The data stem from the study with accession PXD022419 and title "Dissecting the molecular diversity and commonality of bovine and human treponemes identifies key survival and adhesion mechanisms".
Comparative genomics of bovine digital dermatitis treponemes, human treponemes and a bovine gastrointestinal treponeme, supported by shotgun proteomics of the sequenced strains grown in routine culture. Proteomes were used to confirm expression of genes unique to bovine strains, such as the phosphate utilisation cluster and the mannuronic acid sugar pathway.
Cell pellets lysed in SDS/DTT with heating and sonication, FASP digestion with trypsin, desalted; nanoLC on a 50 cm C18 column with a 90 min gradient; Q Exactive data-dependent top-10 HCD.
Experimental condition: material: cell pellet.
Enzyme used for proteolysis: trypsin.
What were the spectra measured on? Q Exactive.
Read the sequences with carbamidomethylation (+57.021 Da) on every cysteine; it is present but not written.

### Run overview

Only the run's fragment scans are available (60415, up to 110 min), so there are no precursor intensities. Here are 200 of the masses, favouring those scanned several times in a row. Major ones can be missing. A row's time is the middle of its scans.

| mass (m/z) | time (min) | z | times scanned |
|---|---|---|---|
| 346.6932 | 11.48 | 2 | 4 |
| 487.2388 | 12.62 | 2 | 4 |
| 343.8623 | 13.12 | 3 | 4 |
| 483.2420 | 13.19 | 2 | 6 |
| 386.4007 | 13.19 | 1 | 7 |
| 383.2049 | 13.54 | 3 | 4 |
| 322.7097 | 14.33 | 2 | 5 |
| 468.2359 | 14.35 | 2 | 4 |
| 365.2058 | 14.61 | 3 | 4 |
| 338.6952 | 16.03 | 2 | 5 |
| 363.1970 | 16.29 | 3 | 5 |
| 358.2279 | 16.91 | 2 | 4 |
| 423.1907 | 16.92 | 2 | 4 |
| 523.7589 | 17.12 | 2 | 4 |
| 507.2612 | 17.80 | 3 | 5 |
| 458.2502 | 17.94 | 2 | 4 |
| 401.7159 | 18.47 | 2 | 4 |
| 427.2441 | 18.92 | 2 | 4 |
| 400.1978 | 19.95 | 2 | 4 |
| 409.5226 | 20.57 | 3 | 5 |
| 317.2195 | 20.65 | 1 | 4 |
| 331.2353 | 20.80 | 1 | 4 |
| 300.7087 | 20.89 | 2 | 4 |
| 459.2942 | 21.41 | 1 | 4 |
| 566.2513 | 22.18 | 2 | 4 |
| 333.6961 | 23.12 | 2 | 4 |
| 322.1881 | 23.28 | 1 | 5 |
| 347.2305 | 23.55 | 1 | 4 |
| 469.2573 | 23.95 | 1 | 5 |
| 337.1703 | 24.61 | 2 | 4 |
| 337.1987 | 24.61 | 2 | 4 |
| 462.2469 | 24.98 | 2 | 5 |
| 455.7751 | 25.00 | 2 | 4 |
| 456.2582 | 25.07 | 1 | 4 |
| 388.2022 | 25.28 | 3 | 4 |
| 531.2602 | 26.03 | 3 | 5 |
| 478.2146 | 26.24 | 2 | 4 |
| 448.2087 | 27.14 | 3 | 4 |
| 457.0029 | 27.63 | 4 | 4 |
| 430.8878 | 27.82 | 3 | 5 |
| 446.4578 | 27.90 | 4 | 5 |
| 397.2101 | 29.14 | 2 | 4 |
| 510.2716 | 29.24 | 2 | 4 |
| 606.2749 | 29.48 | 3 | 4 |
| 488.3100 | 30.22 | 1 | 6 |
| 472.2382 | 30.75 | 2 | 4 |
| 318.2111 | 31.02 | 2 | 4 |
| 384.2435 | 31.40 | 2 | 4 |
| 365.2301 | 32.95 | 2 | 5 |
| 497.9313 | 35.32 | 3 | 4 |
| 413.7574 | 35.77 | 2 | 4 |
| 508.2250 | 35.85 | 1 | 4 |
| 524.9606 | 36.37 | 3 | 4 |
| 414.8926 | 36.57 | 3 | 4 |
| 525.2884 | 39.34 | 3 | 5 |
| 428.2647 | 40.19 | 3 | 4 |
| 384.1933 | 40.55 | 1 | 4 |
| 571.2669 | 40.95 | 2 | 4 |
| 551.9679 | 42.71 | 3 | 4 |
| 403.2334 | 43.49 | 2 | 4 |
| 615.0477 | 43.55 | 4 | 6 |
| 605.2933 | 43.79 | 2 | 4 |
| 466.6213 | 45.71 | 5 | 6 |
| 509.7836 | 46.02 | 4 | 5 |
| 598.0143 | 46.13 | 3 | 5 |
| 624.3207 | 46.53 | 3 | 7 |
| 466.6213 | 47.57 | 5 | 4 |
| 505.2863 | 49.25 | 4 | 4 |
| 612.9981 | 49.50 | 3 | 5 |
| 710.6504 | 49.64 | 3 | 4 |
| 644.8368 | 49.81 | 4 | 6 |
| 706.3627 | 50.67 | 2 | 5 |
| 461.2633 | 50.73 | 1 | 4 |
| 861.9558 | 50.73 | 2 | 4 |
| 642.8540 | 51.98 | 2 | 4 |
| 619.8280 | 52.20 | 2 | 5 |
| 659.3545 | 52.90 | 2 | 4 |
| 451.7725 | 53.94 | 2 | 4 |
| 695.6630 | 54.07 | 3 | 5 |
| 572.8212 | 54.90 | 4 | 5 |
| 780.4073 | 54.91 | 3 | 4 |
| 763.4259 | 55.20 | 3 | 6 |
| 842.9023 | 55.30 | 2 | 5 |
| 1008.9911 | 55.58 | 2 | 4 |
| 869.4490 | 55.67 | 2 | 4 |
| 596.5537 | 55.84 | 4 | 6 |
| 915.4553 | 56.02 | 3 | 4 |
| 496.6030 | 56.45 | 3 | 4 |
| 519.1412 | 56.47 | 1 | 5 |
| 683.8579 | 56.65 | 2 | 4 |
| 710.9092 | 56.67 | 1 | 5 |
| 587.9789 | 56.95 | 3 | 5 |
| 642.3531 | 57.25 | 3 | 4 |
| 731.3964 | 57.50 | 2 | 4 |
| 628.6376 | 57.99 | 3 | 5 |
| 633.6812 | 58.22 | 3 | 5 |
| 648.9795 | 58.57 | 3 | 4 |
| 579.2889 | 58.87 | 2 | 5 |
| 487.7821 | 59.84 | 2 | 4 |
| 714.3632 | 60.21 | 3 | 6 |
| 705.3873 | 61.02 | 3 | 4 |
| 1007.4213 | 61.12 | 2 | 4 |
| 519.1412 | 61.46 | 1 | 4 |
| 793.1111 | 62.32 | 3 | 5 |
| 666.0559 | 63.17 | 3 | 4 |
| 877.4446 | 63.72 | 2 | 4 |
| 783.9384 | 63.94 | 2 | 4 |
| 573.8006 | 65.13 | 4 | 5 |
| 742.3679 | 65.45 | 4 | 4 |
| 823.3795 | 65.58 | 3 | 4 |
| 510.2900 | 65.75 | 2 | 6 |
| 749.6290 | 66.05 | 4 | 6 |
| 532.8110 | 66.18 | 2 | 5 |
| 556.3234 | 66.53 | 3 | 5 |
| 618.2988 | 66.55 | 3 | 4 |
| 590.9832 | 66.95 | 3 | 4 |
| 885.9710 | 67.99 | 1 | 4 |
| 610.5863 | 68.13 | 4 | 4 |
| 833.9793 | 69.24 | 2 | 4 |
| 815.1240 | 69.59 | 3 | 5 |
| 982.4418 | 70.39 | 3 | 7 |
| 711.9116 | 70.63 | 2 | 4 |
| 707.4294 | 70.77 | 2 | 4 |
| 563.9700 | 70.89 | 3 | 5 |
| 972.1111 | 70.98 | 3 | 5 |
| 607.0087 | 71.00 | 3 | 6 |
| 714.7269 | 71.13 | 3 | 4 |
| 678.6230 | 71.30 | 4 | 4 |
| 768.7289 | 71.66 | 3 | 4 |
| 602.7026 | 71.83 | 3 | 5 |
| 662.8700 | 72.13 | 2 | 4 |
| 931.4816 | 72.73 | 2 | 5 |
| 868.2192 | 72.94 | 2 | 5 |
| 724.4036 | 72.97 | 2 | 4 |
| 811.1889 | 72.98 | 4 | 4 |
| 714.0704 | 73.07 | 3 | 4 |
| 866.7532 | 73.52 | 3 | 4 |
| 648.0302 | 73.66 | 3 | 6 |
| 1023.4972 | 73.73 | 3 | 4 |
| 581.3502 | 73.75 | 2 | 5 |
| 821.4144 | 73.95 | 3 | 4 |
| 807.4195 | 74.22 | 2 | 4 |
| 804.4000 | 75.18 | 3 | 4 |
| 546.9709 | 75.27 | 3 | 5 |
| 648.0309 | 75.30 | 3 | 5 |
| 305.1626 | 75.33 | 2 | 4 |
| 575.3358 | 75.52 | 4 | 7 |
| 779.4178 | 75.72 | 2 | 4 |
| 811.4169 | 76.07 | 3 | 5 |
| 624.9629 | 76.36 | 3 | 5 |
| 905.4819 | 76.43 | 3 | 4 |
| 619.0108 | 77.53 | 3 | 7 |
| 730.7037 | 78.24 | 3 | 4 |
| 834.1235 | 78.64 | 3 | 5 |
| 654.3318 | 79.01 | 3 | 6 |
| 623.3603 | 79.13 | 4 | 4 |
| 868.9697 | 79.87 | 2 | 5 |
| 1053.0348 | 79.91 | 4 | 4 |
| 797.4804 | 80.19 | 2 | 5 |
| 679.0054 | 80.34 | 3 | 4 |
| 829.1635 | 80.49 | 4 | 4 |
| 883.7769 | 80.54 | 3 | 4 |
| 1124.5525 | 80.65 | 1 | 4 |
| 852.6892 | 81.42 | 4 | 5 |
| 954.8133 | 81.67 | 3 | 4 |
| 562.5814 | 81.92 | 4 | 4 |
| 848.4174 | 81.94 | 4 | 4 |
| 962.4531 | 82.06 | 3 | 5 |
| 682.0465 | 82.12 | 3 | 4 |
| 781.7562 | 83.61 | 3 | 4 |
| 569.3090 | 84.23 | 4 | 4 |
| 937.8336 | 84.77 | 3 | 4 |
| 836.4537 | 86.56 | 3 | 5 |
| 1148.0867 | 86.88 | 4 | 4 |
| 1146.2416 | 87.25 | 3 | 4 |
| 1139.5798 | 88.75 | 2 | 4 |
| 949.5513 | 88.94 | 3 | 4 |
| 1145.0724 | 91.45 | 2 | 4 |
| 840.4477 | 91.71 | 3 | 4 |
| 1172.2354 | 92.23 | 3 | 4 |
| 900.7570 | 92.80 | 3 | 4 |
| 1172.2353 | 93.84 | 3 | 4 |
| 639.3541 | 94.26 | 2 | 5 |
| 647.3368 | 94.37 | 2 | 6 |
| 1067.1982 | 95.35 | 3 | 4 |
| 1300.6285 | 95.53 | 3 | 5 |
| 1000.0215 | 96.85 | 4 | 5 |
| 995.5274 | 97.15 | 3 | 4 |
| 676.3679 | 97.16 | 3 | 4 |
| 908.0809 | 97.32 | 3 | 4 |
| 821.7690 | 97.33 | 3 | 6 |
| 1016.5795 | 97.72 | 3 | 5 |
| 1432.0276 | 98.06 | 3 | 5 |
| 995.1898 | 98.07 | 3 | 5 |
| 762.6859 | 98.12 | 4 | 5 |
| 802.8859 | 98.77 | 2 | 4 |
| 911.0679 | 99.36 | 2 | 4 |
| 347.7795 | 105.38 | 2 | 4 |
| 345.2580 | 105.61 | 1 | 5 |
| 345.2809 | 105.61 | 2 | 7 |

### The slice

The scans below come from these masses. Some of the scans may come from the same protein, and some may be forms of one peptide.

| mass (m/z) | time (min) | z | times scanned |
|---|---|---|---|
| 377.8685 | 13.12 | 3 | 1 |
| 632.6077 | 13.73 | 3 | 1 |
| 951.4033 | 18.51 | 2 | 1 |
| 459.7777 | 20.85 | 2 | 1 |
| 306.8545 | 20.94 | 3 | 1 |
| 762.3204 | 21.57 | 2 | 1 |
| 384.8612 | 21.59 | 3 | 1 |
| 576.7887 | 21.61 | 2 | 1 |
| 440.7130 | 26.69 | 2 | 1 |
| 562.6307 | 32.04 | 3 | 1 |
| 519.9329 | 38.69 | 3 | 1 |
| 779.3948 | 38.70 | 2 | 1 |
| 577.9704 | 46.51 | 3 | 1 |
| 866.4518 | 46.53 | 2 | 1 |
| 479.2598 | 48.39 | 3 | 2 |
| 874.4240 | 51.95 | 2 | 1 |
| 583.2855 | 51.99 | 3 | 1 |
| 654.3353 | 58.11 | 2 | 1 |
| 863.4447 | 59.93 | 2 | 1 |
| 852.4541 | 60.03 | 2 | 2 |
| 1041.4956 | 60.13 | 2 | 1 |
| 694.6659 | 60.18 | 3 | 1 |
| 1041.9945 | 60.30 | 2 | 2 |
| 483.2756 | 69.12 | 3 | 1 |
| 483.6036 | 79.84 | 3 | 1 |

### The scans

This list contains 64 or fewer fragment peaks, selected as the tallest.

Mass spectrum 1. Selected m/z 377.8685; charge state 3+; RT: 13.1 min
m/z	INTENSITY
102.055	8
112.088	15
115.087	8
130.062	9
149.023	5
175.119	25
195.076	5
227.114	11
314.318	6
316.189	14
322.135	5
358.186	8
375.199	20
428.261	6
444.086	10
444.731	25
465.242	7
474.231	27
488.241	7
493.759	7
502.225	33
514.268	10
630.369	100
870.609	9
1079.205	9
Peak assignments: 175.12: y1, 375.20: y3, 630.37: y5, 444.73: y7^2, 502.23: b4, 227.11: b2-17, 474.23: a4, 102.06: imm. E, 112.09: imm. R-17
Likeliest peptide: SREEVRAER, probability 85% / something else, probability 15%
From: Penicillin-binding protein activator LpoB (FUT82_13795, A0AAE6M7N8, Treponema phagedenis)

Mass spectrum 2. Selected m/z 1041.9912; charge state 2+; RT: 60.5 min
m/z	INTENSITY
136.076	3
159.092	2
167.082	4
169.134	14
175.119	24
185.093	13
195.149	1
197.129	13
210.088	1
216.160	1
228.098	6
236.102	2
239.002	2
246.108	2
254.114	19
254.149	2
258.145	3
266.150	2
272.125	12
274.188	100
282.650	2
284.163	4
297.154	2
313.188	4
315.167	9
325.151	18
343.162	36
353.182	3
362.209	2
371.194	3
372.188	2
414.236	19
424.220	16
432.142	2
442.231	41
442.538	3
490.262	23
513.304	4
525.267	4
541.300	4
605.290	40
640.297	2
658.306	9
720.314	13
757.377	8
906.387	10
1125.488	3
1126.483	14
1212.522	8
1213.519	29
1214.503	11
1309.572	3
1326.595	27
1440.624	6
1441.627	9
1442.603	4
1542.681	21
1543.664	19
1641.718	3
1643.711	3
Peak assignments: 175.12: y1, 274.19: y2, 490.26: y4, 605.29: y5, 720.31: y6, 906.39: y7, 1126.48: y9, 1213.52: y10, 1326.60: y11, 1441.63: y12, 1542.68: y13, 197.13: b2, 284.16: b3, 371.19: b4, 442.23: b5, 541.30: b6, 757.38: b8, 372.19: y3-17, 1309.57: y11-17, 266.15: b3-18, 353.18: b4-18, 424.22: b5-18, 169.13: a2, 414.24: a5, 513.30: a6, 167.08: internal PS-18, 185.09: internal PS, 228.10: internal SSA-18, 246.11: internal SSA, 254.11: internal PSS-18, 258.15: internal SAV, 272.13: internal PSS, 343.16: internal PSSA, 136.08: imm. Y, 159.09: imm. W
Likeliest peptide: VPSSAVTDISGYWN[Deamidated]DTDVR, probability 99%
From: Penicillin-binding protein activator LpoB (FUT82_13795, A0AAE6M7N8, Treponema phagedenis)

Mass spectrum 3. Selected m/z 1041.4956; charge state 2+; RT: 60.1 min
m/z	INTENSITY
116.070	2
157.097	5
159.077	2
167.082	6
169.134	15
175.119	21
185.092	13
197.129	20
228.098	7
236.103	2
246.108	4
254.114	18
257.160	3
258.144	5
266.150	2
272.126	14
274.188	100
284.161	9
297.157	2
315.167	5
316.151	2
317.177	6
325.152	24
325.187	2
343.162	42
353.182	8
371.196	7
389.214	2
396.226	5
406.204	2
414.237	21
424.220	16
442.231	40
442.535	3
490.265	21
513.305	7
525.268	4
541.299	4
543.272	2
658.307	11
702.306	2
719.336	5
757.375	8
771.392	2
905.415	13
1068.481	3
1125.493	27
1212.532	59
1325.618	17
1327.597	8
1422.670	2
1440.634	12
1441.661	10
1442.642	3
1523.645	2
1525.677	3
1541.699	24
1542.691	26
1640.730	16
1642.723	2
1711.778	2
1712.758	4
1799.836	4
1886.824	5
Compared with scan 2, this peptide measures about 0.99 Da lighter. The peaks in common include scan 2's b3, b4, b5, b6, b8, y1, y2 and y4. Shifted by that mass: scan 2's y6 to 719.34, y7 to 905.42, y9 to 1125.49, y10 to 1212.53, y11 to 1325.62.
Peak assignments: 175.12: y1, 274.19: y2, 389.21: y3, 490.27: y4, 719.34: y6, 905.42: y7, 1068.48: y8, 1125.49: y9, 1212.53: y10, 1325.62: y11, 1440.63: y12, 1541.70: y13, 1711.78: y15, 197.13: b2, 284.16: b3, 371.20: b4, 442.23: b5, 541.30: b6, 757.38: b8, 257.16: y2-17, 702.31: y6-17, 266.15: b3-18, 353.18: b4-18, 424.22: b5-18, 169.13: a2, 414.24: a5, 513.31: a6, 157.10: internal PS-28, 159.08: internal SA, 167.08: internal PS-18, 185.09: internal PS, 228.10: internal SSA-18, 246.11: internal SSA, 254.11: internal PSS-18, 258.14: internal SAV, 272.13: internal PSS, 316.15: internal VTD, 343.16: internal PSSA, 1542.69: y13 M+1
Likeliest peptide: VPSSAVTDISGYWNDTDVR, probability 99%
From: Penicillin-binding protein activator LpoB (FUT82_13795, A0AAE6M7N8, Treponema phagedenis)

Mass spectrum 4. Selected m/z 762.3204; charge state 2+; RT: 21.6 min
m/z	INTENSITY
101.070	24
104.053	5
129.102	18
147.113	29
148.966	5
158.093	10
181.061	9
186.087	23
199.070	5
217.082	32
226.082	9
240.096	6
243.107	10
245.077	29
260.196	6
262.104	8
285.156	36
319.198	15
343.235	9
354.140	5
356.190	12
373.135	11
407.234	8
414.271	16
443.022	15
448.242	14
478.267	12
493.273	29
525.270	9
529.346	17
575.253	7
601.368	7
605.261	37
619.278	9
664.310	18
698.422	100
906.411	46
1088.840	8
Peak assignments: 147.11: y1, 319.20: y3, 448.24: y4, 664.31: y6, 906.41: y9, 245.08: b2, 373.14: b3, 129.10: y1-18, 217.08: a2, 243.11: internal GNA, 101.07: imm. Q, 104.05: imm. M
Likeliest peptide: DEQNMGNASEETAK, probability 99%
From: Penicillin-binding protein activator LpoB (FUT82_13795, A0AAE6M7N8, Treponema phagedenis)

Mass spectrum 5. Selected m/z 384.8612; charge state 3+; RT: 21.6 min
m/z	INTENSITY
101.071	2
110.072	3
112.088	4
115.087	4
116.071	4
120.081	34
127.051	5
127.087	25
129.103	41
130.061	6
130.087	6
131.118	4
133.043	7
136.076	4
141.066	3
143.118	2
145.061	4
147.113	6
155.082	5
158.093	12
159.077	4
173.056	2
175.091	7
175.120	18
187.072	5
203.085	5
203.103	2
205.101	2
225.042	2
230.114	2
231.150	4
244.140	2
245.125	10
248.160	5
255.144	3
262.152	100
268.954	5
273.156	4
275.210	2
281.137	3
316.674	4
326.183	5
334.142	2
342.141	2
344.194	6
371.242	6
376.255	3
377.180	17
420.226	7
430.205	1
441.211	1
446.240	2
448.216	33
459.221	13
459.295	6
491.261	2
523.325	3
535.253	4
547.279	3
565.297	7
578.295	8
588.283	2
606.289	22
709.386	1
Peak assignments: 175.12: y1, 262.15: y2, 377.18: y3, 448.22: y4, 547.28: y5, 145.06: b2, 273.16: b3, 344.19: b4, 459.22: b5, 230.11: b5^2, 606.29: b6, 158.09: y1-17, 244.14: y2-18, 245.13: y2-17, 430.21: y4-18, 127.05: b2-18, 255.14: b3-18, 326.18: b4-18, 441.21: b5-18, 588.28: b6-18, 578.30: a6, 159.08: internal AD-28, 187.07: internal AD, 334.14: internal ADF, 112.09: imm. R-17, 120.08: imm. F
Likeliest peptide: SGKADFVADSR, probability 99%
From: Penicillin-binding protein activator LpoB (FUT82_13795, A0AAE6M7N8, Treponema phagedenis)

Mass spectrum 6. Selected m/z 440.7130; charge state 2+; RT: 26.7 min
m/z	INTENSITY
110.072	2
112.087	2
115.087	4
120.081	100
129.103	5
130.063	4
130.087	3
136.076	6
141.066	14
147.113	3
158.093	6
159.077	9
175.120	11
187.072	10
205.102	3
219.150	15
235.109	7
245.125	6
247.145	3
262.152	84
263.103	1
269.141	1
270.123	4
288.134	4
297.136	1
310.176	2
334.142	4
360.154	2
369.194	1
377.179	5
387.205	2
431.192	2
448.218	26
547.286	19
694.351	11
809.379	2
Against scan 5, this peptide measures about 272.15 Da lighter. Recurring here: that scan's y1, y2, y3, y4 and y5. Shifted by that mass: scan 5's b5 to 187.07 (b2 here), b6 to 334.14 (b3 here).
Peak assignments: 175.12: y1, 262.15: y2, 377.18: y3, 448.22: y4, 547.29: y5, 694.35: y6, 809.38: y7, 187.07: b2, 334.14: b3, 158.09: y1-17, 245.13: y2-17, 360.15: y3-17, 431.19: y4-17, 159.08: a2, 219.15: internal FV-28, 235.11: internal DF-28, 247.15: internal FV, 263.10: internal DF, 112.09: imm. R-17, 120.08: imm. F
Likeliest peptide: ADFVADSR, probability 99%
From: Penicillin-binding protein activator LpoB (FUT82_13795, A0AAE6M7N8, Treponema phagedenis)

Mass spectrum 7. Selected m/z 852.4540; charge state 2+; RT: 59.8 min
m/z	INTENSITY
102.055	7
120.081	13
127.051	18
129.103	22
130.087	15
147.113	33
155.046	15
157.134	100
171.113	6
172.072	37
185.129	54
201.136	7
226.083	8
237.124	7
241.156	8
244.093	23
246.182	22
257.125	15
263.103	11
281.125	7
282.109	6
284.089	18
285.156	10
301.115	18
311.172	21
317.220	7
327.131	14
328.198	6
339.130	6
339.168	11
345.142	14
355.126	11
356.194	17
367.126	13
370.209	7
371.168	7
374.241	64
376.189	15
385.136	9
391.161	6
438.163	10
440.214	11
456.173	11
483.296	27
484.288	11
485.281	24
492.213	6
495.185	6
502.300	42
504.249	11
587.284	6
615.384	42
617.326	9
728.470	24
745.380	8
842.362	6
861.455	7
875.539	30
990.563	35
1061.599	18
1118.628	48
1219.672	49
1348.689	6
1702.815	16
Peak assignments: 147.11: y1, 246.18: y2, 317.22: y3, 374.24: y4, 502.30: y5, 615.38: y6, 728.47: y7, 875.54: y8, 990.56: y9, 1061.60: y10, 1118.63: y11, 1219.67: y12, 185.13: b2, 356.19: b4, 129.10: y1-18, 130.09: y1-17, 339.17: b4-17, 157.13: a2, 328.20: a4, 171.11: internal LG, 172.07: internal GN, 226.08: internal NE-18, 244.09: internal NE, 257.13: internal QGA, 263.10: internal DF, 285.16: internal LGN, 301.12: internal GNE, 327.13: internal NET-18, 345.14: internal NET, 370.21: internal LQGA, 376.19: internal DFL, 391.16: internal GADF, 102.06: imm. E, 120.08: imm. F
Likeliest peptide: ALGNETGADFLLQGAVK, probability 99%
From: Penicillin-binding protein activator LpoB (FUT82_13795, A0AAE6M7N8, Treponema phagedenis)

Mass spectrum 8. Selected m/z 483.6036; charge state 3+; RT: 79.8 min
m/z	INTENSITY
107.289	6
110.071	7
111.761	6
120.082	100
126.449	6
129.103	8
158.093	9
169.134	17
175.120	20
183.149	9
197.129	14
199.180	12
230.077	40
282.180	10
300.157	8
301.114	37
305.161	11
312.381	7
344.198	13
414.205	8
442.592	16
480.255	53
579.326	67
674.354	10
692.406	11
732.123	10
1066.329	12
Peak assignments: 175.12: y1, 480.26: y4, 579.33: y5, 692.41: y6, 230.08: b2, 301.11: b3, 414.21: b4, 158.09: y1-17, 305.16: y2-17, 169.13: internal PV-28, 197.13: internal PV, 282.18: internal ALP, 344.20: internal PVF, 120.08: imm. F
Likeliest peptide: N[Deamidated]NALPVFIVGTFR, probability 65% / NN[Deamidated]ALPVFIVGTFR, probability 35%
Positional isomers that this scan does not fully resolve.
From: Penicillin-binding protein activator LpoB (FUT82_13795, A0AAE6M7N8, Treponema phagedenis)

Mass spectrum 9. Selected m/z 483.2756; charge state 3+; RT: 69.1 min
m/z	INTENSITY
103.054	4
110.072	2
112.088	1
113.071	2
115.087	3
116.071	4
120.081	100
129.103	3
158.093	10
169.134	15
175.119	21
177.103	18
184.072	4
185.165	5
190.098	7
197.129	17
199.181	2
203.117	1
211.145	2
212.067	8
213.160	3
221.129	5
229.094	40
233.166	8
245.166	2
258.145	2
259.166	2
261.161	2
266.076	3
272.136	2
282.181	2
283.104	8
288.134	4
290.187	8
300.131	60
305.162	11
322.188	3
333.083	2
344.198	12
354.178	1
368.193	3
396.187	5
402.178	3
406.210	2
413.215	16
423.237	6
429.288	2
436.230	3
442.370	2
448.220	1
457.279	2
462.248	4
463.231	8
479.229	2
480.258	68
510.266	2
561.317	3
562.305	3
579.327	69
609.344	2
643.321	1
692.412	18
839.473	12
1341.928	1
Peak assignments: 175.12: y1, 322.19: y2, 423.24: y3, 480.26: y4, 579.33: y5, 692.41: y6, 839.47: y7, 229.09: b2, 300.13: b3, 413.22: b4, 510.27: b5, 158.09: y1-17, 305.16: y2-17, 406.21: y3-17, 203.12: y3-18^2, 462.25: y4-18, 463.23: y4-17, 561.32: y5-18, 562.31: y5-17, 212.07: b2-17, 283.10: b3-17, 396.19: b4-17, 272.14: a3, 169.13: internal PV-28, 185.17: internal IV-28, 197.13: internal PV, 211.15: internal LP, 213.16: internal IV, 233.17: internal FI-28, 258.15: internal VGT, 261.16: internal FI, 282.18: internal ALP, 344.20: internal PVF, 457.28: internal LPVF, 112.09: imm. R-17, 120.08: imm. F
Likeliest peptide: NNALPVFIVGTFR, probability 99%
From: Penicillin-binding protein activator LpoB (FUT82_13795, A0AAE6M7N8, Treponema phagedenis)

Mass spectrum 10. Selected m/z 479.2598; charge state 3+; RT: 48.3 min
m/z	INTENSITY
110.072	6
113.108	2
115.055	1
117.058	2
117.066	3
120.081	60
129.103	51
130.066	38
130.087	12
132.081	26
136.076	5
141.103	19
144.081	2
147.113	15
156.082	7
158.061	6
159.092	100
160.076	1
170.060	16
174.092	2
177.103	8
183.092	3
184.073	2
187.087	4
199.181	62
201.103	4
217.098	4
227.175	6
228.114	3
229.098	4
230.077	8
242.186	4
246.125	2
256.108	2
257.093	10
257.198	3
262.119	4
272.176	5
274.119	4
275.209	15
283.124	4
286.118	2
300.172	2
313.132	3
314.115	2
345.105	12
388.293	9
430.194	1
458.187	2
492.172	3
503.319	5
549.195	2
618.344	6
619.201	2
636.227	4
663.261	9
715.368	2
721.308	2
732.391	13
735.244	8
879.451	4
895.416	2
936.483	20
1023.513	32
Peak assignments: 147.11: y1, 275.21: y2, 388.29: y3, 503.32: y4, 618.34: y5, 732.39: y6, 879.45: y7, 936.48: y8, 1023.51: y9, 227.18: b2, 129.10: y1-18, 130.09: y1-17, 257.20: y2-18, 715.37: y6-17, 199.18: a2, 230.08: internal ND, 242.19: internal IK, 246.13: internal WS-28, 256.11: internal WS-18, 262.12: internal FN, 272.18: internal IW-28, 274.12: internal WS, 300.17: internal IW, 345.11: internal NDD, 458.19: internal NDDI, 492.17: internal FNDD, 120.08: imm. F, 159.09: imm. W
Likeliest peptide: IIWSGFNDDIKK, probability 99%
From: Penicillin-binding protein activator LpoB (FUT82_13795, A0AAE6M7N8, Treponema phagedenis)

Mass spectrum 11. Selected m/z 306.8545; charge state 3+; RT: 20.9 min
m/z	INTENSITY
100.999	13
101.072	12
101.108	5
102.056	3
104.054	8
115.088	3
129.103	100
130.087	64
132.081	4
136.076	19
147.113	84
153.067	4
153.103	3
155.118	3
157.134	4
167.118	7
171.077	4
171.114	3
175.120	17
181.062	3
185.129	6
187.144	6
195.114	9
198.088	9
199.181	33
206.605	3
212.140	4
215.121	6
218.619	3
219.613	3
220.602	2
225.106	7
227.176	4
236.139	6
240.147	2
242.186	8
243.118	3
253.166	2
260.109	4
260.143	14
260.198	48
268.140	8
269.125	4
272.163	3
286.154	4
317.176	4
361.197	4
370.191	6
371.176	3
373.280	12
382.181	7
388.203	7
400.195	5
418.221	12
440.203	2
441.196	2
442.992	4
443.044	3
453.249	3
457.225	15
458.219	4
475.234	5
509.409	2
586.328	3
Peak assignments: 147.11: y1, 260.20: y2, 373.28: y3, 187.14: y3^2, 260.14: b2, 388.20: b3, 475.23: b4, 129.10: y1-18, 130.09: y1-17, 242.19: y2-18, 243.12: b2-17, 370.19: b3-18, 371.18: b3-17, 457.23: b4-18, 101.11: a1, 157.13: internal AI-28, 185.13: internal AI, 199.18: internal II-28, 227.18: internal II, 260.11: internal MQ, 272.16: internal SAI, 101.07: imm. Q, 104.05: imm. M
Likeliest peptide: KMQSAIIK, probability 99%
From: Penicillin-binding protein activator LpoB (FUT82_13795, A0AAE6M7N8, Treponema phagedenis)

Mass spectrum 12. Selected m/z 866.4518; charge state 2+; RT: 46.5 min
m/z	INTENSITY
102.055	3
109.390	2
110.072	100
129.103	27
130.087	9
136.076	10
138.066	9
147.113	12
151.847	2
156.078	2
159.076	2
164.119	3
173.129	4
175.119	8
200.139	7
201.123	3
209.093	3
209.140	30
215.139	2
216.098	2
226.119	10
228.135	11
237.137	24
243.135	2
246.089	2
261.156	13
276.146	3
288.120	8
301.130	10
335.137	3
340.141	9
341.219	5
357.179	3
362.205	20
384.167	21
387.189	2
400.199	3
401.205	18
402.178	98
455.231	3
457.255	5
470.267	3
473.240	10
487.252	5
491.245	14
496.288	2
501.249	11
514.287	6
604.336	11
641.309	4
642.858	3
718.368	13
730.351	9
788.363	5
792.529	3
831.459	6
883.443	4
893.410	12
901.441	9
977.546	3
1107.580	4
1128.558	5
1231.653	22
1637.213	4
Peak assignments: 147.11: y1, 261.16: y2, 362.21: y3, 491.25: y4, 604.34: y5, 718.37: y6, 831.46: y7, 1231.65: y11, 402.18: b3, 501.25: b4, 788.36: b7, 901.44: b8, 1128.56: b10, 129.10: y1-18, 130.09: y1-17, 473.24: y4-18, 384.17: b3-18, 641.31: b6-18, 883.44: b8-18, 159.08: internal SA, 200.14: internal IN-28, 209.14: internal HV-28, 215.14: internal EL-28, 216.10: internal TN, 228.14: internal IN, 237.14: internal HV, 243.14: internal EL, 288.12: internal SAE, 301.13: internal YH, 341.22: internal LIN, 357.18: internal NIE, 387.19: internal VSAE, 400.20: internal YHV, 401.21: internal SAEL, 102.06: imm. E, 110.07: imm. H, 136.08: imm. Y
Likeliest peptide: TYHVSAELINIETNK, probability 99%
From: Penicillin-binding protein activator LpoB (FUT82_13795, A0AAE6M7N8, Treponema phagedenis)

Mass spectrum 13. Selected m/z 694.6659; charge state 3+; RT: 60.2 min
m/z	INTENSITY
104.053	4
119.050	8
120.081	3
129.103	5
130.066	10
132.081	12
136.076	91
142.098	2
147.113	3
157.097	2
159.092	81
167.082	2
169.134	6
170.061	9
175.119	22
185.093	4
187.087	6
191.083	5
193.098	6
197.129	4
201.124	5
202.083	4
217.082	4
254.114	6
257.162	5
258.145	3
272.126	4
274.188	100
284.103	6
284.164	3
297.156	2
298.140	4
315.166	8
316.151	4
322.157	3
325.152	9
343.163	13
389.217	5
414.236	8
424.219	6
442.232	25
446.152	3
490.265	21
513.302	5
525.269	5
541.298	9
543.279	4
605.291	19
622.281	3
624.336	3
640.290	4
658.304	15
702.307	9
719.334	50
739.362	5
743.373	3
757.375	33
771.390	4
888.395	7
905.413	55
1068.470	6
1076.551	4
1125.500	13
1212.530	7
Same neutral mass as scan 3, in a different charge state and at about the same time. Shared peaks include that scan's y2, y3, y4, y6, y7, y8, y9 and y10.
Peak assignments: 175.12: y1, 274.19: y2, 389.22: y3, 490.27: y4, 605.29: y5, 719.33: y6, 905.41: y7, 1068.47: y8, 1125.50: y9, 1212.53: y10, 197.13: b2, 284.16: b3, 442.23: b5, 541.30: b6, 757.38: b8, 257.16: y2-17, 702.31: y6-17, 888.40: y7-17, 424.22: b5-18, 624.34: b7-18, 739.36: b8-18, 169.13: a2, 414.24: a5, 513.30: a6, 157.10: internal PS-28, 167.08: internal PS-18, 185.09: internal PS, 201.12: internal VT, 217.08: internal TD, 254.11: internal PSS-18, 258.15: internal SAV, 272.13: internal PSS, 298.14: internal VTD-18, 316.15: internal VTD, 343.16: internal PSSA, 446.15: internal NDTD, 543.28: internal PSSAVT, 136.08: imm. Y, 159.09: imm. W
Likeliest peptide: VPSSAVTDISGYWNDTDVR, probability 99%
From: Penicillin-binding protein activator LpoB (FUT82_13795, A0AAE6M7N8, Treponema phagedenis)

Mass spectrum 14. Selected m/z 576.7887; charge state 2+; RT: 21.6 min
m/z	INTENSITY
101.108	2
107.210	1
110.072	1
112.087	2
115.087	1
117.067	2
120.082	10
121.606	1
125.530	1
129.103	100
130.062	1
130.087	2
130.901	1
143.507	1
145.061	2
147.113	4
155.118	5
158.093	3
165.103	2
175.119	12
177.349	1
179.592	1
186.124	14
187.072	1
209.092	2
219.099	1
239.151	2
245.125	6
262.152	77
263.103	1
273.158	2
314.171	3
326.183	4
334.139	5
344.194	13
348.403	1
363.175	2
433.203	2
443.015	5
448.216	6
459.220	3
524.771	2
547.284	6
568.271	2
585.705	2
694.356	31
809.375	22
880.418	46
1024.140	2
The same neutral mass as scan 5, at another charge and at about the same time. Shared peaks include that scan's b2, b3, b4, b5, y1, y2, y4 and y5.
Peak assignments: 175.12: y1, 262.15: y2, 448.22: y4, 547.28: y5, 694.36: y6, 809.38: y7, 880.42: y8, 145.06: b2, 273.16: b3, 344.19: b4, 459.22: b5, 158.09: y1-17, 245.13: y2-17, 326.18: b4-18, 117.07: a2, 568.27: prec-17^2, 186.12: internal GK, 187.07: internal AD, 263.10: internal DF, 334.14: internal ADF, 101.11: imm. K, 112.09: imm. R-17, 120.08: imm. F
Likeliest peptide: SGKADFVADSR, probability 99%
From: Penicillin-binding protein activator LpoB (FUT82_13795, A0AAE6M7N8, Treponema phagedenis)

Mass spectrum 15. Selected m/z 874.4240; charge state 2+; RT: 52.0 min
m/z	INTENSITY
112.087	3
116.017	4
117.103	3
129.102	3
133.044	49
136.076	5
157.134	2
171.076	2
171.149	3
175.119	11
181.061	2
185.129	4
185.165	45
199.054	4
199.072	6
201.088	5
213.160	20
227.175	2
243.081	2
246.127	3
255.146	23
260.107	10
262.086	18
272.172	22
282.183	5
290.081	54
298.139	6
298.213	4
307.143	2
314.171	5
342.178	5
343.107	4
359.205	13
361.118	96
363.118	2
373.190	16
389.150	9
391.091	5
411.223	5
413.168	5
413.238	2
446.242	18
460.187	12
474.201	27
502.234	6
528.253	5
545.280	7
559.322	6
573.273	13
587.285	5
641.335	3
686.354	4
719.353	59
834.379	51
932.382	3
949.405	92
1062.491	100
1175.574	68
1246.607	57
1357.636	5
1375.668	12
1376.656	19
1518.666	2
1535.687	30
Peak assignments: 175.12: y1, 272.17: y2, 359.21: y3, 446.24: y4, 559.32: y5, 719.35: y6, 834.38: y7, 949.41: y8, 1062.49: y9, 1175.57: y10, 1246.61: y11, 1375.67: y12, 1535.69: y13, 213.16: b2, 373.19: b3, 502.23: b4, 573.27: b5, 686.35: b6, 255.15: y2-17, 342.18: y3-17, 932.38: y8-17, 1357.64: y12-18, 1518.67: y13-17, 185.17: a2, 545.28: a5, 157.13: internal AL-28, 185.13: internal AL, 201.09: internal EA, 227.18: internal LI, 260.11: internal VC, 262.09: internal CE-28, 290.08: internal CE, 298.21: internal ALI, 314.17: internal EAL, 343.11: internal CEA-18, 361.12: internal CEA, 389.15: internal VCE, 391.09: internal DDC, 413.24: internal ALID, 460.19: internal VCEA, 474.20: internal CEAL, 112.09: imm. R-17, 133.04: imm. C(cam)
Likeliest peptide: IVCEALIDDCISSPR, probability 99%
From: Penicillin-binding protein activator LpoB (FUT82_13795, A0AAE6M7N8, Treponema phagedenis)

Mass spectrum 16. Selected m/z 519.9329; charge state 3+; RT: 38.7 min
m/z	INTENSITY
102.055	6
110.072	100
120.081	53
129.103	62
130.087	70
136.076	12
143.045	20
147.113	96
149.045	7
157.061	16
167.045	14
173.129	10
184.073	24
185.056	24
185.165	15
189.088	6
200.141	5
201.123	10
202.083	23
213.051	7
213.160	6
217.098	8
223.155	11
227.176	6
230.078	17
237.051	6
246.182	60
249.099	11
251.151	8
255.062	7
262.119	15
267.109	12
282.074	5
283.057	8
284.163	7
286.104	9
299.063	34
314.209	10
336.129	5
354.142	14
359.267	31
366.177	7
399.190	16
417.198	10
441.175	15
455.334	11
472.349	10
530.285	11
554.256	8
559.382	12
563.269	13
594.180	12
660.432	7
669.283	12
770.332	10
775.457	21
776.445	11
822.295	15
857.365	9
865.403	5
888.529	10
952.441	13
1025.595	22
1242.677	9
Peak assignments: 147.11: y1, 246.18: y2, 359.27: y3, 472.35: y4, 559.38: y5, 660.43: y6, 775.46: y7, 1025.60: y9, 230.08: b2, 129.10: y1-18, 130.09: y1-17, 213.05: b2-17, 202.08: a2, 173.13: internal SI-28, 185.17: internal IV-28, 189.09: internal TS, 201.12: internal SI, 213.16: internal IV, 223.16: internal HI-28, 227.18: internal II, 249.10: internal EH-18, 251.15: internal HI, 267.11: internal EH, 314.21: internal SII, 336.13: internal SEH-18, 354.14: internal SEH, 366.18: internal HID, 417.20: internal IDTS, 441.18: internal SSEH, 102.06: imm. E, 110.07: imm. H
Likeliest peptide: NDSSEHIDTSIIVK, probability 99%
From: Penicillin-binding protein activator LpoB (FUT82_13795, A0AAE6M7N8, Treponema phagedenis)

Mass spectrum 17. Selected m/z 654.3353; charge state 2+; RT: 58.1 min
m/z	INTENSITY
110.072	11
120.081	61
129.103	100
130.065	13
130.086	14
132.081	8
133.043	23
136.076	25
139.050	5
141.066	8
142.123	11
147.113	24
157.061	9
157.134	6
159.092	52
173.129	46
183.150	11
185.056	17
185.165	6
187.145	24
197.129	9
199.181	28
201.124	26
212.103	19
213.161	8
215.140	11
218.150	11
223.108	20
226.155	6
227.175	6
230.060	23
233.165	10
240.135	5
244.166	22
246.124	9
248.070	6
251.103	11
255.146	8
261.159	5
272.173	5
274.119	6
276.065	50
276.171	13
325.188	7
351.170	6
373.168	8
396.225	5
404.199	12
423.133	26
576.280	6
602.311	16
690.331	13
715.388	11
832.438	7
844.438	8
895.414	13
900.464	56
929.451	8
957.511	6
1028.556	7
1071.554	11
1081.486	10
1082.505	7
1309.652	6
Relative to scan 10, the neutral mass is about 128.10 Da lighter. The peaks in common include scan 10's b2 and y1. Shifted by that mass: that scan's y9 to 895.41 (y8 here).
Peak assignments: 147.11: y1, 895.41: y8, 1081.49: y9, 227.18: b2, 129.10: y1-18, 130.09: y1-17, 199.18: a2, 120.08: imm. F, 159.09: imm. W
Likeliest peptide: IIWSGFNDDIK, probability 90%
From: Penicillin-binding protein activator LpoB (FUT82_13795, A0AAE6M7N8, Treponema phagedenis)
Likely interfering peptide: CDFISYFKPINATCPK (3+), giving 244.17: y2, 276.07: b2, 404.20: y3, 423.13: b3, 576.28: y5, 900.46: y8, 1028.56: y9

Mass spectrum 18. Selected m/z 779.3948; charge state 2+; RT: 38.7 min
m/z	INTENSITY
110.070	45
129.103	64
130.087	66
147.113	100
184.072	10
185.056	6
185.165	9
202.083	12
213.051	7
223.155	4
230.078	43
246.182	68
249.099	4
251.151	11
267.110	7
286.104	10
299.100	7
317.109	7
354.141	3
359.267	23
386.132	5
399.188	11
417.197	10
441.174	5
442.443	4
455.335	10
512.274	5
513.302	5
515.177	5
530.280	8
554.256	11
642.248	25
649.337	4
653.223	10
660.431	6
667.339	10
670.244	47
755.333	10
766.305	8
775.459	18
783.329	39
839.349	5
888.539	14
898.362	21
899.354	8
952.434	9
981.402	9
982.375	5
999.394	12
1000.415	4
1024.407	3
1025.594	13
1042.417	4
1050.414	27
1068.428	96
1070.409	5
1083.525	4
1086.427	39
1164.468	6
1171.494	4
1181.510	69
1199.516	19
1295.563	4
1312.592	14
The same neutral mass as scan 16, at another charge and at about the same time. Shared peaks include that scan's b2, y1, y2, y3, y6, y7 and y9.
Peak assignments: 147.11: y1, 246.18: y2, 359.27: y3, 660.43: y6, 775.46: y7, 888.54: y8, 1025.59: y9, 513.30: y9^2, 230.08: b2, 317.11: b3, 670.24: b6, 783.33: b7, 898.36: b8, 999.39: b9, 1086.43: b10, 1199.52: b11, 1312.59: b12, 129.10: y1-18, 130.09: y1-17, 213.05: b2-17, 299.10: b3-18, 386.13: b4-18, 515.18: b5-18, 653.22: b6-17, 766.31: b7-17, 441.17: b8-17^2, 981.40: b9-18, 982.38: b9-17, 1068.43: b10-18, 1181.51: b11-18, 1295.56: b12-17, 202.08: a2, 642.25: a6, 755.33: a7, 223.16: internal HI-28, 249.10: internal EH-18, 251.15: internal HI, 267.11: internal EH, 354.14: internal SEH, 417.20: internal IDTS, 110.07: imm. H
Likeliest peptide: NDSSEHIDTSIIVK, probability 99%
From: Penicillin-binding protein activator LpoB (FUT82_13795, A0AAE6M7N8, Treponema phagedenis)

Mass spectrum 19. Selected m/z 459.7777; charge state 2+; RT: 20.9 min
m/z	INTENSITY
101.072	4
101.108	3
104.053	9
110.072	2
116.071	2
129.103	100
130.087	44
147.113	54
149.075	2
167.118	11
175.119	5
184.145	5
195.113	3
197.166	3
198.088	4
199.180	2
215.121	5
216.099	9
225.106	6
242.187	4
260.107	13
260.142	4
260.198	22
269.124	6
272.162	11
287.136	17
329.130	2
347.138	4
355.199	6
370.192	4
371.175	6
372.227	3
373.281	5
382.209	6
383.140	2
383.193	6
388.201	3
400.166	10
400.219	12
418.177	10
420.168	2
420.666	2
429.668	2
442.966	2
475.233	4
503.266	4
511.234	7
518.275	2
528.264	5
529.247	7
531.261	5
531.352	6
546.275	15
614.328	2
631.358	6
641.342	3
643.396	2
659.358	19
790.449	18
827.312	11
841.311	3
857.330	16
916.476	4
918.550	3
Same neutral mass as scan 11, at another charge and at about the same time. Recurring here: scan 11's b2, b3, b4, y1, y2 and y3.
Peak assignments: 147.11: y1, 260.20: y2, 373.28: y3, 531.35: y5, 790.45: y7, 260.14: b2, 388.20: b3, 475.23: b4, 546.28: b5, 659.36: b6, 129.10: y1-18, 130.09: y1-17, 242.19: y2-18, 370.19: b3-18, 371.18: b3-17, 528.26: b5-18, 529.25: b5-17, 641.34: b6-18, 101.11: a1, 518.28: a5, 631.36: a6, 918.55: prec, 198.09: internal QS-18, 216.10: internal QS, 260.11: internal MQ, 269.12: internal QSA-18, 272.16: internal SAI, 287.14: internal QSA, 329.13: internal MQS-18, 347.14: internal MQS, 400.22: internal QSAI, 418.18: internal MQSA, 101.07: imm. Q, 104.05: imm. M
Likeliest peptide: KMQSAIIK, probability 99%
From: Penicillin-binding protein activator LpoB (FUT82_13795, A0AAE6M7N8, Treponema phagedenis)

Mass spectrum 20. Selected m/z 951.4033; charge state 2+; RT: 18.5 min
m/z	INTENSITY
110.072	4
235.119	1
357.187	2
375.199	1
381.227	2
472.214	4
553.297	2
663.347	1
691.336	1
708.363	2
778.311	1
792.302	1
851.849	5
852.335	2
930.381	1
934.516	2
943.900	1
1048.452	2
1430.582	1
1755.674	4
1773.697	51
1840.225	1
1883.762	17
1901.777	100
Peak assignments: 1430.58: y13, 357.19: b3, 472.21: b4, 792.30: b14^2, 1755.67: b16, 1901.78: prec
Likeliest peptide: AERDEQNMGNASEETAK, carrying a sodium ion in place of a proton (+21.982 Da) at an undetermined site, probability 40% / something else, probability 60%
From: Penicillin-binding protein activator LpoB (FUT82_13795, A0AAE6M7N8, Treponema phagedenis), if the peptide is right

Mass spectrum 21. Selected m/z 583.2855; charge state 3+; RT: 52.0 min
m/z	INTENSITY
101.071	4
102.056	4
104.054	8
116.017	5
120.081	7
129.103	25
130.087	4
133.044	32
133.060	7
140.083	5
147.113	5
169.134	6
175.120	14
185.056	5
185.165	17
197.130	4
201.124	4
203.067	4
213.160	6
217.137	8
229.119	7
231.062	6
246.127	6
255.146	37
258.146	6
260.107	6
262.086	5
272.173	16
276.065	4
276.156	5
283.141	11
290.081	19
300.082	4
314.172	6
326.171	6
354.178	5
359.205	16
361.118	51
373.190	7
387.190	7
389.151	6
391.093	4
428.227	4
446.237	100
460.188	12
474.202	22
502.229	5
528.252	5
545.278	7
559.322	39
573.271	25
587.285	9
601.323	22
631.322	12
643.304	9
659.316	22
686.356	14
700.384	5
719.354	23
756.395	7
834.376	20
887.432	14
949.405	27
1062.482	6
The same neutral mass as scan 15, at another charge and at about the same time. Shared peaks include scan 15's y2, y3, y4, y5, y6, y7, y8 and y9.
Peak assignments: 175.12: y1, 272.17: y2, 359.21: y3, 446.24: y4, 559.32: y5, 719.35: y6, 834.38: y7, 949.41: y8, 1062.48: y9, 213.16: b2, 373.19: b3, 502.23: b4, 573.27: b5, 686.36: b6, 255.15: y2-17, 428.23: y4-18, 185.17: a2, 545.28: a5, 201.12: internal IS, 203.07: internal DD-28, 229.12: internal ID, 231.06: internal DD, 260.11: internal VC, 262.09: internal CE-28, 276.07: internal DC, 290.08: internal CE, 314.17: internal EAL, 361.12: internal CEA, 389.15: internal VCE, 391.09: internal DDC, 460.19: internal VCEA, 474.20: internal CEAL, 102.06: imm. E, 133.04: imm. C(cam)
Likeliest peptide: IVCEALIDDCISSPR, probability 99%
From: Penicillin-binding protein activator LpoB (FUT82_13795, A0AAE6M7N8, Treponema phagedenis)

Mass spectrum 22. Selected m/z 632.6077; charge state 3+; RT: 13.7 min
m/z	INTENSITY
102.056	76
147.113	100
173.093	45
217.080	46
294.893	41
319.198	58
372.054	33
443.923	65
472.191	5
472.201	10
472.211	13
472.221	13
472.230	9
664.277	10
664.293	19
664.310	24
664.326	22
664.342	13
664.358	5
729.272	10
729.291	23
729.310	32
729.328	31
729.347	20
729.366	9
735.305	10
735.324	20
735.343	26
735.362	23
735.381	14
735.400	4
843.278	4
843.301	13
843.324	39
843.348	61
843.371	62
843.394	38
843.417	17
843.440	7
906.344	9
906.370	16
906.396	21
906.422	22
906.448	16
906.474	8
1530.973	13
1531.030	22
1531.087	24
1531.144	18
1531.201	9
Compared with scan 4, the neutral mass is about 372.18 Da heavier. Shared peaks include scan 4's y1, y3, y6 and y9.
Peak assignments: 147.11: y1, 319.20: y3, 664.31: y6, 735.34: y7, 906.42: y9, 472.21: b4, 729.31: b6, 843.35: b7, 173.09: a2
Likeliest peptide: AERDEQNM[Oxidation]GNASEETAK, probability 99%
From: Penicillin-binding protein activator LpoB (FUT82_13795, A0AAE6M7N8, Treponema phagedenis)

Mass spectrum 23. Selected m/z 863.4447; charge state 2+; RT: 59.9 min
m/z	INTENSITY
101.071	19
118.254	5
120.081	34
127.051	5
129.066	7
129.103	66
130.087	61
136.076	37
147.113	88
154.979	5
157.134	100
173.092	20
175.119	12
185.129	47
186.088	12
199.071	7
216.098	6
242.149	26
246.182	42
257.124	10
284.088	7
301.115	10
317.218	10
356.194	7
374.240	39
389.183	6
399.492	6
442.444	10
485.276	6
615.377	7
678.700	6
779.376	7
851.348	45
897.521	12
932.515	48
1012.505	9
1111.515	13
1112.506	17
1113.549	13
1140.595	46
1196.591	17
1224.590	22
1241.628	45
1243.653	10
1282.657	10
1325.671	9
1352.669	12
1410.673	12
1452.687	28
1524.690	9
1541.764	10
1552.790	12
Compared with scan 7, the neutral mass is about 21.98 Da heavier. The peaks in common include that scan's b2, b4, y1, y2, y3, y4 and y6. Moved by the same mass: that scan's y11 to 1140.60, y12 to 1241.63.
Peak assignments: 147.11: y1, 246.18: y2, 317.22: y3, 374.24: y4, 615.38: y6, 1140.60: y11, 1241.63: y12, 1541.76: y15, 185.13: b2, 242.15: b3, 356.19: b4, 851.35: b9, 1111.52: b11, 1224.59: b12, 1352.67: b13, 129.10: y1-18, 130.09: y1-17, 485.28: y5-17, 157.13: a2, 1196.59: a12, 129.07: internal GA, 186.09: internal QG, 257.12: internal QGA, 301.12: internal GNE, 101.07: imm. Q, 120.08: imm. F
Likeliest peptide: ALGNETGADFLLQGAVK with a sodium ion in place of a proton (+21.982 Da); the site is not settled, probability 90%
From: Penicillin-binding protein activator LpoB (FUT82_13795, A0AAE6M7N8, Treponema phagedenis)

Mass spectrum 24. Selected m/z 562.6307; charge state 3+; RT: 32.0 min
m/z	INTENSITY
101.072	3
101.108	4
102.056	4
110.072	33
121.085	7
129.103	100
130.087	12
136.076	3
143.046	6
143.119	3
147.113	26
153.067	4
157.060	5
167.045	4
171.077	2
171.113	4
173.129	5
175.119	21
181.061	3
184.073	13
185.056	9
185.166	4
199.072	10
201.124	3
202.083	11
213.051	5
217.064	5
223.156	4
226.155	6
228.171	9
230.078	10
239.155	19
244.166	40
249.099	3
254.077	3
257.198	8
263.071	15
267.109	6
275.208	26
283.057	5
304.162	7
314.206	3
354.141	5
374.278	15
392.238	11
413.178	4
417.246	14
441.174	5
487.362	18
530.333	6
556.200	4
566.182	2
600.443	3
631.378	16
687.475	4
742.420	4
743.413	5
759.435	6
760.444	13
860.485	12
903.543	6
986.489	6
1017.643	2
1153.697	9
Relative to scan 16, the neutral mass is about 128.09 Da heavier. Shared peaks include that scan's b2 and y1. Moved by the same mass: scan 16's y2 to 374.28 (y3 here), y3 to 487.36 (y4 here), y4 to 600.44 (y5 here), y5 to 687.48 (y6 here), y7 to 903.54 (y8 here).
Peak assignments: 147.11: y1, 275.21: y2, 374.28: y3, 487.36: y4, 600.44: y5, 687.48: y6, 903.54: y8, 1153.70: y10, 230.08: b2, 129.10: y1-18, 130.09: y1-17, 257.20: y2-18, 213.05: b2-17, 441.17: b8-17^2, 202.08: a2, 314.21: internal SII, 354.14: internal SEH, 101.11: imm. K, 102.06: imm. E, 110.07: imm. H
Likeliest peptide: NDSSEHIDTSIIVKK, probability 99%
From: Penicillin-binding protein activator LpoB (FUT82_13795, A0AAE6M7N8, Treponema phagedenis)
Likely interfering peptide: M[Oxidation]DTQTILER (2+), giving 175.12: y1, 263.07: b2, 304.16: y2, 417.25: y3, 530.33: y4, 631.38: y5, 759.44: y6, 860.49: y7

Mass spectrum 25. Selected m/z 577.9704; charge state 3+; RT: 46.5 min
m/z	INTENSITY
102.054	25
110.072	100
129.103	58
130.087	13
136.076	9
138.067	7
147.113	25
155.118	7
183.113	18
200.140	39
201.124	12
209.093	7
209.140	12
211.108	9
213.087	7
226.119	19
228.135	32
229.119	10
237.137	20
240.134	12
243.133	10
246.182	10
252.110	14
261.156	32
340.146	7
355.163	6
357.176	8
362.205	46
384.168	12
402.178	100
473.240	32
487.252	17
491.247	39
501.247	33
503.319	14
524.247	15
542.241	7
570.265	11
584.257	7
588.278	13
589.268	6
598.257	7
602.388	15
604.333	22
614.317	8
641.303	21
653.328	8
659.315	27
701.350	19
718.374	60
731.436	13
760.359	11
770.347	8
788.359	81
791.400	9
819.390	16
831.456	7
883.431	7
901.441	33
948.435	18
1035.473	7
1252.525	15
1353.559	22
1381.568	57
Same neutral mass as scan 12, in a different charge state and at about the same time. Recurring here: scan 12's b8, y1, y2, y3, y4, y5, y6 and y7.
Peak assignments: 147.11: y1, 261.16: y2, 362.21: y3, 491.25: y4, 604.33: y5, 718.37: y6, 831.46: y7, 402.18: b3, 501.25: b4, 588.28: b5, 659.32: b6, 788.36: b7, 901.44: b8, 129.10: y1-18, 130.09: y1-17, 473.24: y4-18, 701.35: y6-17, 384.17: b3-18, 570.27: b5-18, 641.30: b6-18, 770.35: b7-18, 883.43: b8-18, 760.36: a7, 200.14: internal IN-28, 209.14: internal HV-28, 228.14: internal IN, 237.14: internal HV, 243.13: internal EL, 357.18: internal NIE, 102.05: imm. E, 110.07: imm. H, 136.08: imm. Y
Likeliest peptide: TYHVSAELINIETNK, probability 99%
From: Penicillin-binding protein activator LpoB (FUT82_13795, A0AAE6M7N8, Treponema phagedenis)
Likely interfering peptide: HNM[Oxidation]ILGHESCGEVVEVGSLVK (4+), giving 246.18: y2, 252.11: b2, 503.32: y5, 602.39: y6, 731.44: y7, 819.39: b7, 948.44: b8, 1035.47: b9, 1252.53: b11, 1381.57: b12

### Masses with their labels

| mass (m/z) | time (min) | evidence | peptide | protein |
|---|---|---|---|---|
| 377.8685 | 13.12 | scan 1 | SREEVRAER | Penicillin-binding protein activator LpoB (A0AAE6M7N8) |
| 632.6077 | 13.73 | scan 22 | AERDEQNM[Oxidation]GNASEETAK | Penicillin-binding protein activator LpoB (A0AAE6M7N8) |
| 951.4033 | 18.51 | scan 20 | AERDEQNMGNASEETAK plus a sodium ion in place of a proton (+21.982 Da), site not determined (only a guess) | Penicillin-binding protein activator LpoB (A0AAE6M7N8), if the peptide is right |
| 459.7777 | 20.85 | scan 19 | KMQSAIIK | Penicillin-binding protein activator LpoB (A0AAE6M7N8) |
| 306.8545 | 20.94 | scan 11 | KMQSAIIK | Penicillin-binding protein activator LpoB (A0AAE6M7N8) |
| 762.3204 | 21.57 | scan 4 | DEQNMGNASEETAK | Penicillin-binding protein activator LpoB (A0AAE6M7N8) |
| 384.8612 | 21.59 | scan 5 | SGKADFVADSR | Penicillin-binding protein activator LpoB (A0AAE6M7N8) |
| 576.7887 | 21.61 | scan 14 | SGKADFVADSR | Penicillin-binding protein activator LpoB (A0AAE6M7N8) |
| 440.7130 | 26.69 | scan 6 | ADFVADSR | Penicillin-binding protein activator LpoB (A0AAE6M7N8) |
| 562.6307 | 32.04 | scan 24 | NDSSEHIDTSIIVKK | Penicillin-binding protein activator LpoB (A0AAE6M7N8) |
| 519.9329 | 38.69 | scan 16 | NDSSEHIDTSIIVK | Penicillin-binding protein activator LpoB (A0AAE6M7N8) |
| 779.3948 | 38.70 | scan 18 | NDSSEHIDTSIIVK | Penicillin-binding protein activator LpoB (A0AAE6M7N8) |
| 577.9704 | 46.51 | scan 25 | TYHVSAELINIETNK | Penicillin-binding protein activator LpoB (A0AAE6M7N8) |
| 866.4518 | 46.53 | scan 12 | TYHVSAELINIETNK | Penicillin-binding protein activator LpoB (A0AAE6M7N8) |
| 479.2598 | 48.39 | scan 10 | IIWSGFNDDIKK | Penicillin-binding protein activator LpoB (A0AAE6M7N8) |
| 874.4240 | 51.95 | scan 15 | IVCEALIDDCISSPR | Penicillin-binding protein activator LpoB (A0AAE6M7N8) |
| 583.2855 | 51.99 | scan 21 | IVCEALIDDCISSPR | Penicillin-binding protein activator LpoB (A0AAE6M7N8) |
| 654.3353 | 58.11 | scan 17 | IIWSGFNDDIK | Penicillin-binding protein activator LpoB (A0AAE6M7N8) |
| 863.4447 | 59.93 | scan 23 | ALGNETGADFLLQGAVK with a sodium ion in place of a proton (+21.982 Da); the site is not settled | Penicillin-binding protein activator LpoB (A0AAE6M7N8) |
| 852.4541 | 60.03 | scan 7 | ALGNETGADFLLQGAVK | Penicillin-binding protein activator LpoB (A0AAE6M7N8) |
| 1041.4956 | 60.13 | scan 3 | VPSSAVTDISGYWNDTDVR | Penicillin-binding protein activator LpoB (A0AAE6M7N8) |
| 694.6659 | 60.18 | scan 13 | VPSSAVTDISGYWNDTDVR | Penicillin-binding protein activator LpoB (A0AAE6M7N8) |
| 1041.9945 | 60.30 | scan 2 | VPSSAVTDISGYWN[Deamidated]DTDVR | Penicillin-binding protein activator LpoB (A0AAE6M7N8) |
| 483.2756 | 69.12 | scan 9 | NNALPVFIVGTFR | Penicillin-binding protein activator LpoB (A0AAE6M7N8) |
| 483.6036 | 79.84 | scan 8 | N[Deamidated]NALPVFIVGTFR (site uncertain) | Penicillin-binding protein activator LpoB (A0AAE6M7N8) |

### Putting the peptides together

- Scans 1, 2, 3, 4, 5, 6, 7, 8, 9, 10, 11, 12, 13, 14, 15, 16, 17, 18, 19, 21, 22, 23, 24 and 25: 15 peptides of Penicillin-binding protein activator LpoB (FUT82_13795, A0AAE6M7N8, Treponema phagedenis). These scans cover residues 28-61, 69-154 and 167-193 of its 202 residues. Scan 20 may belong here too.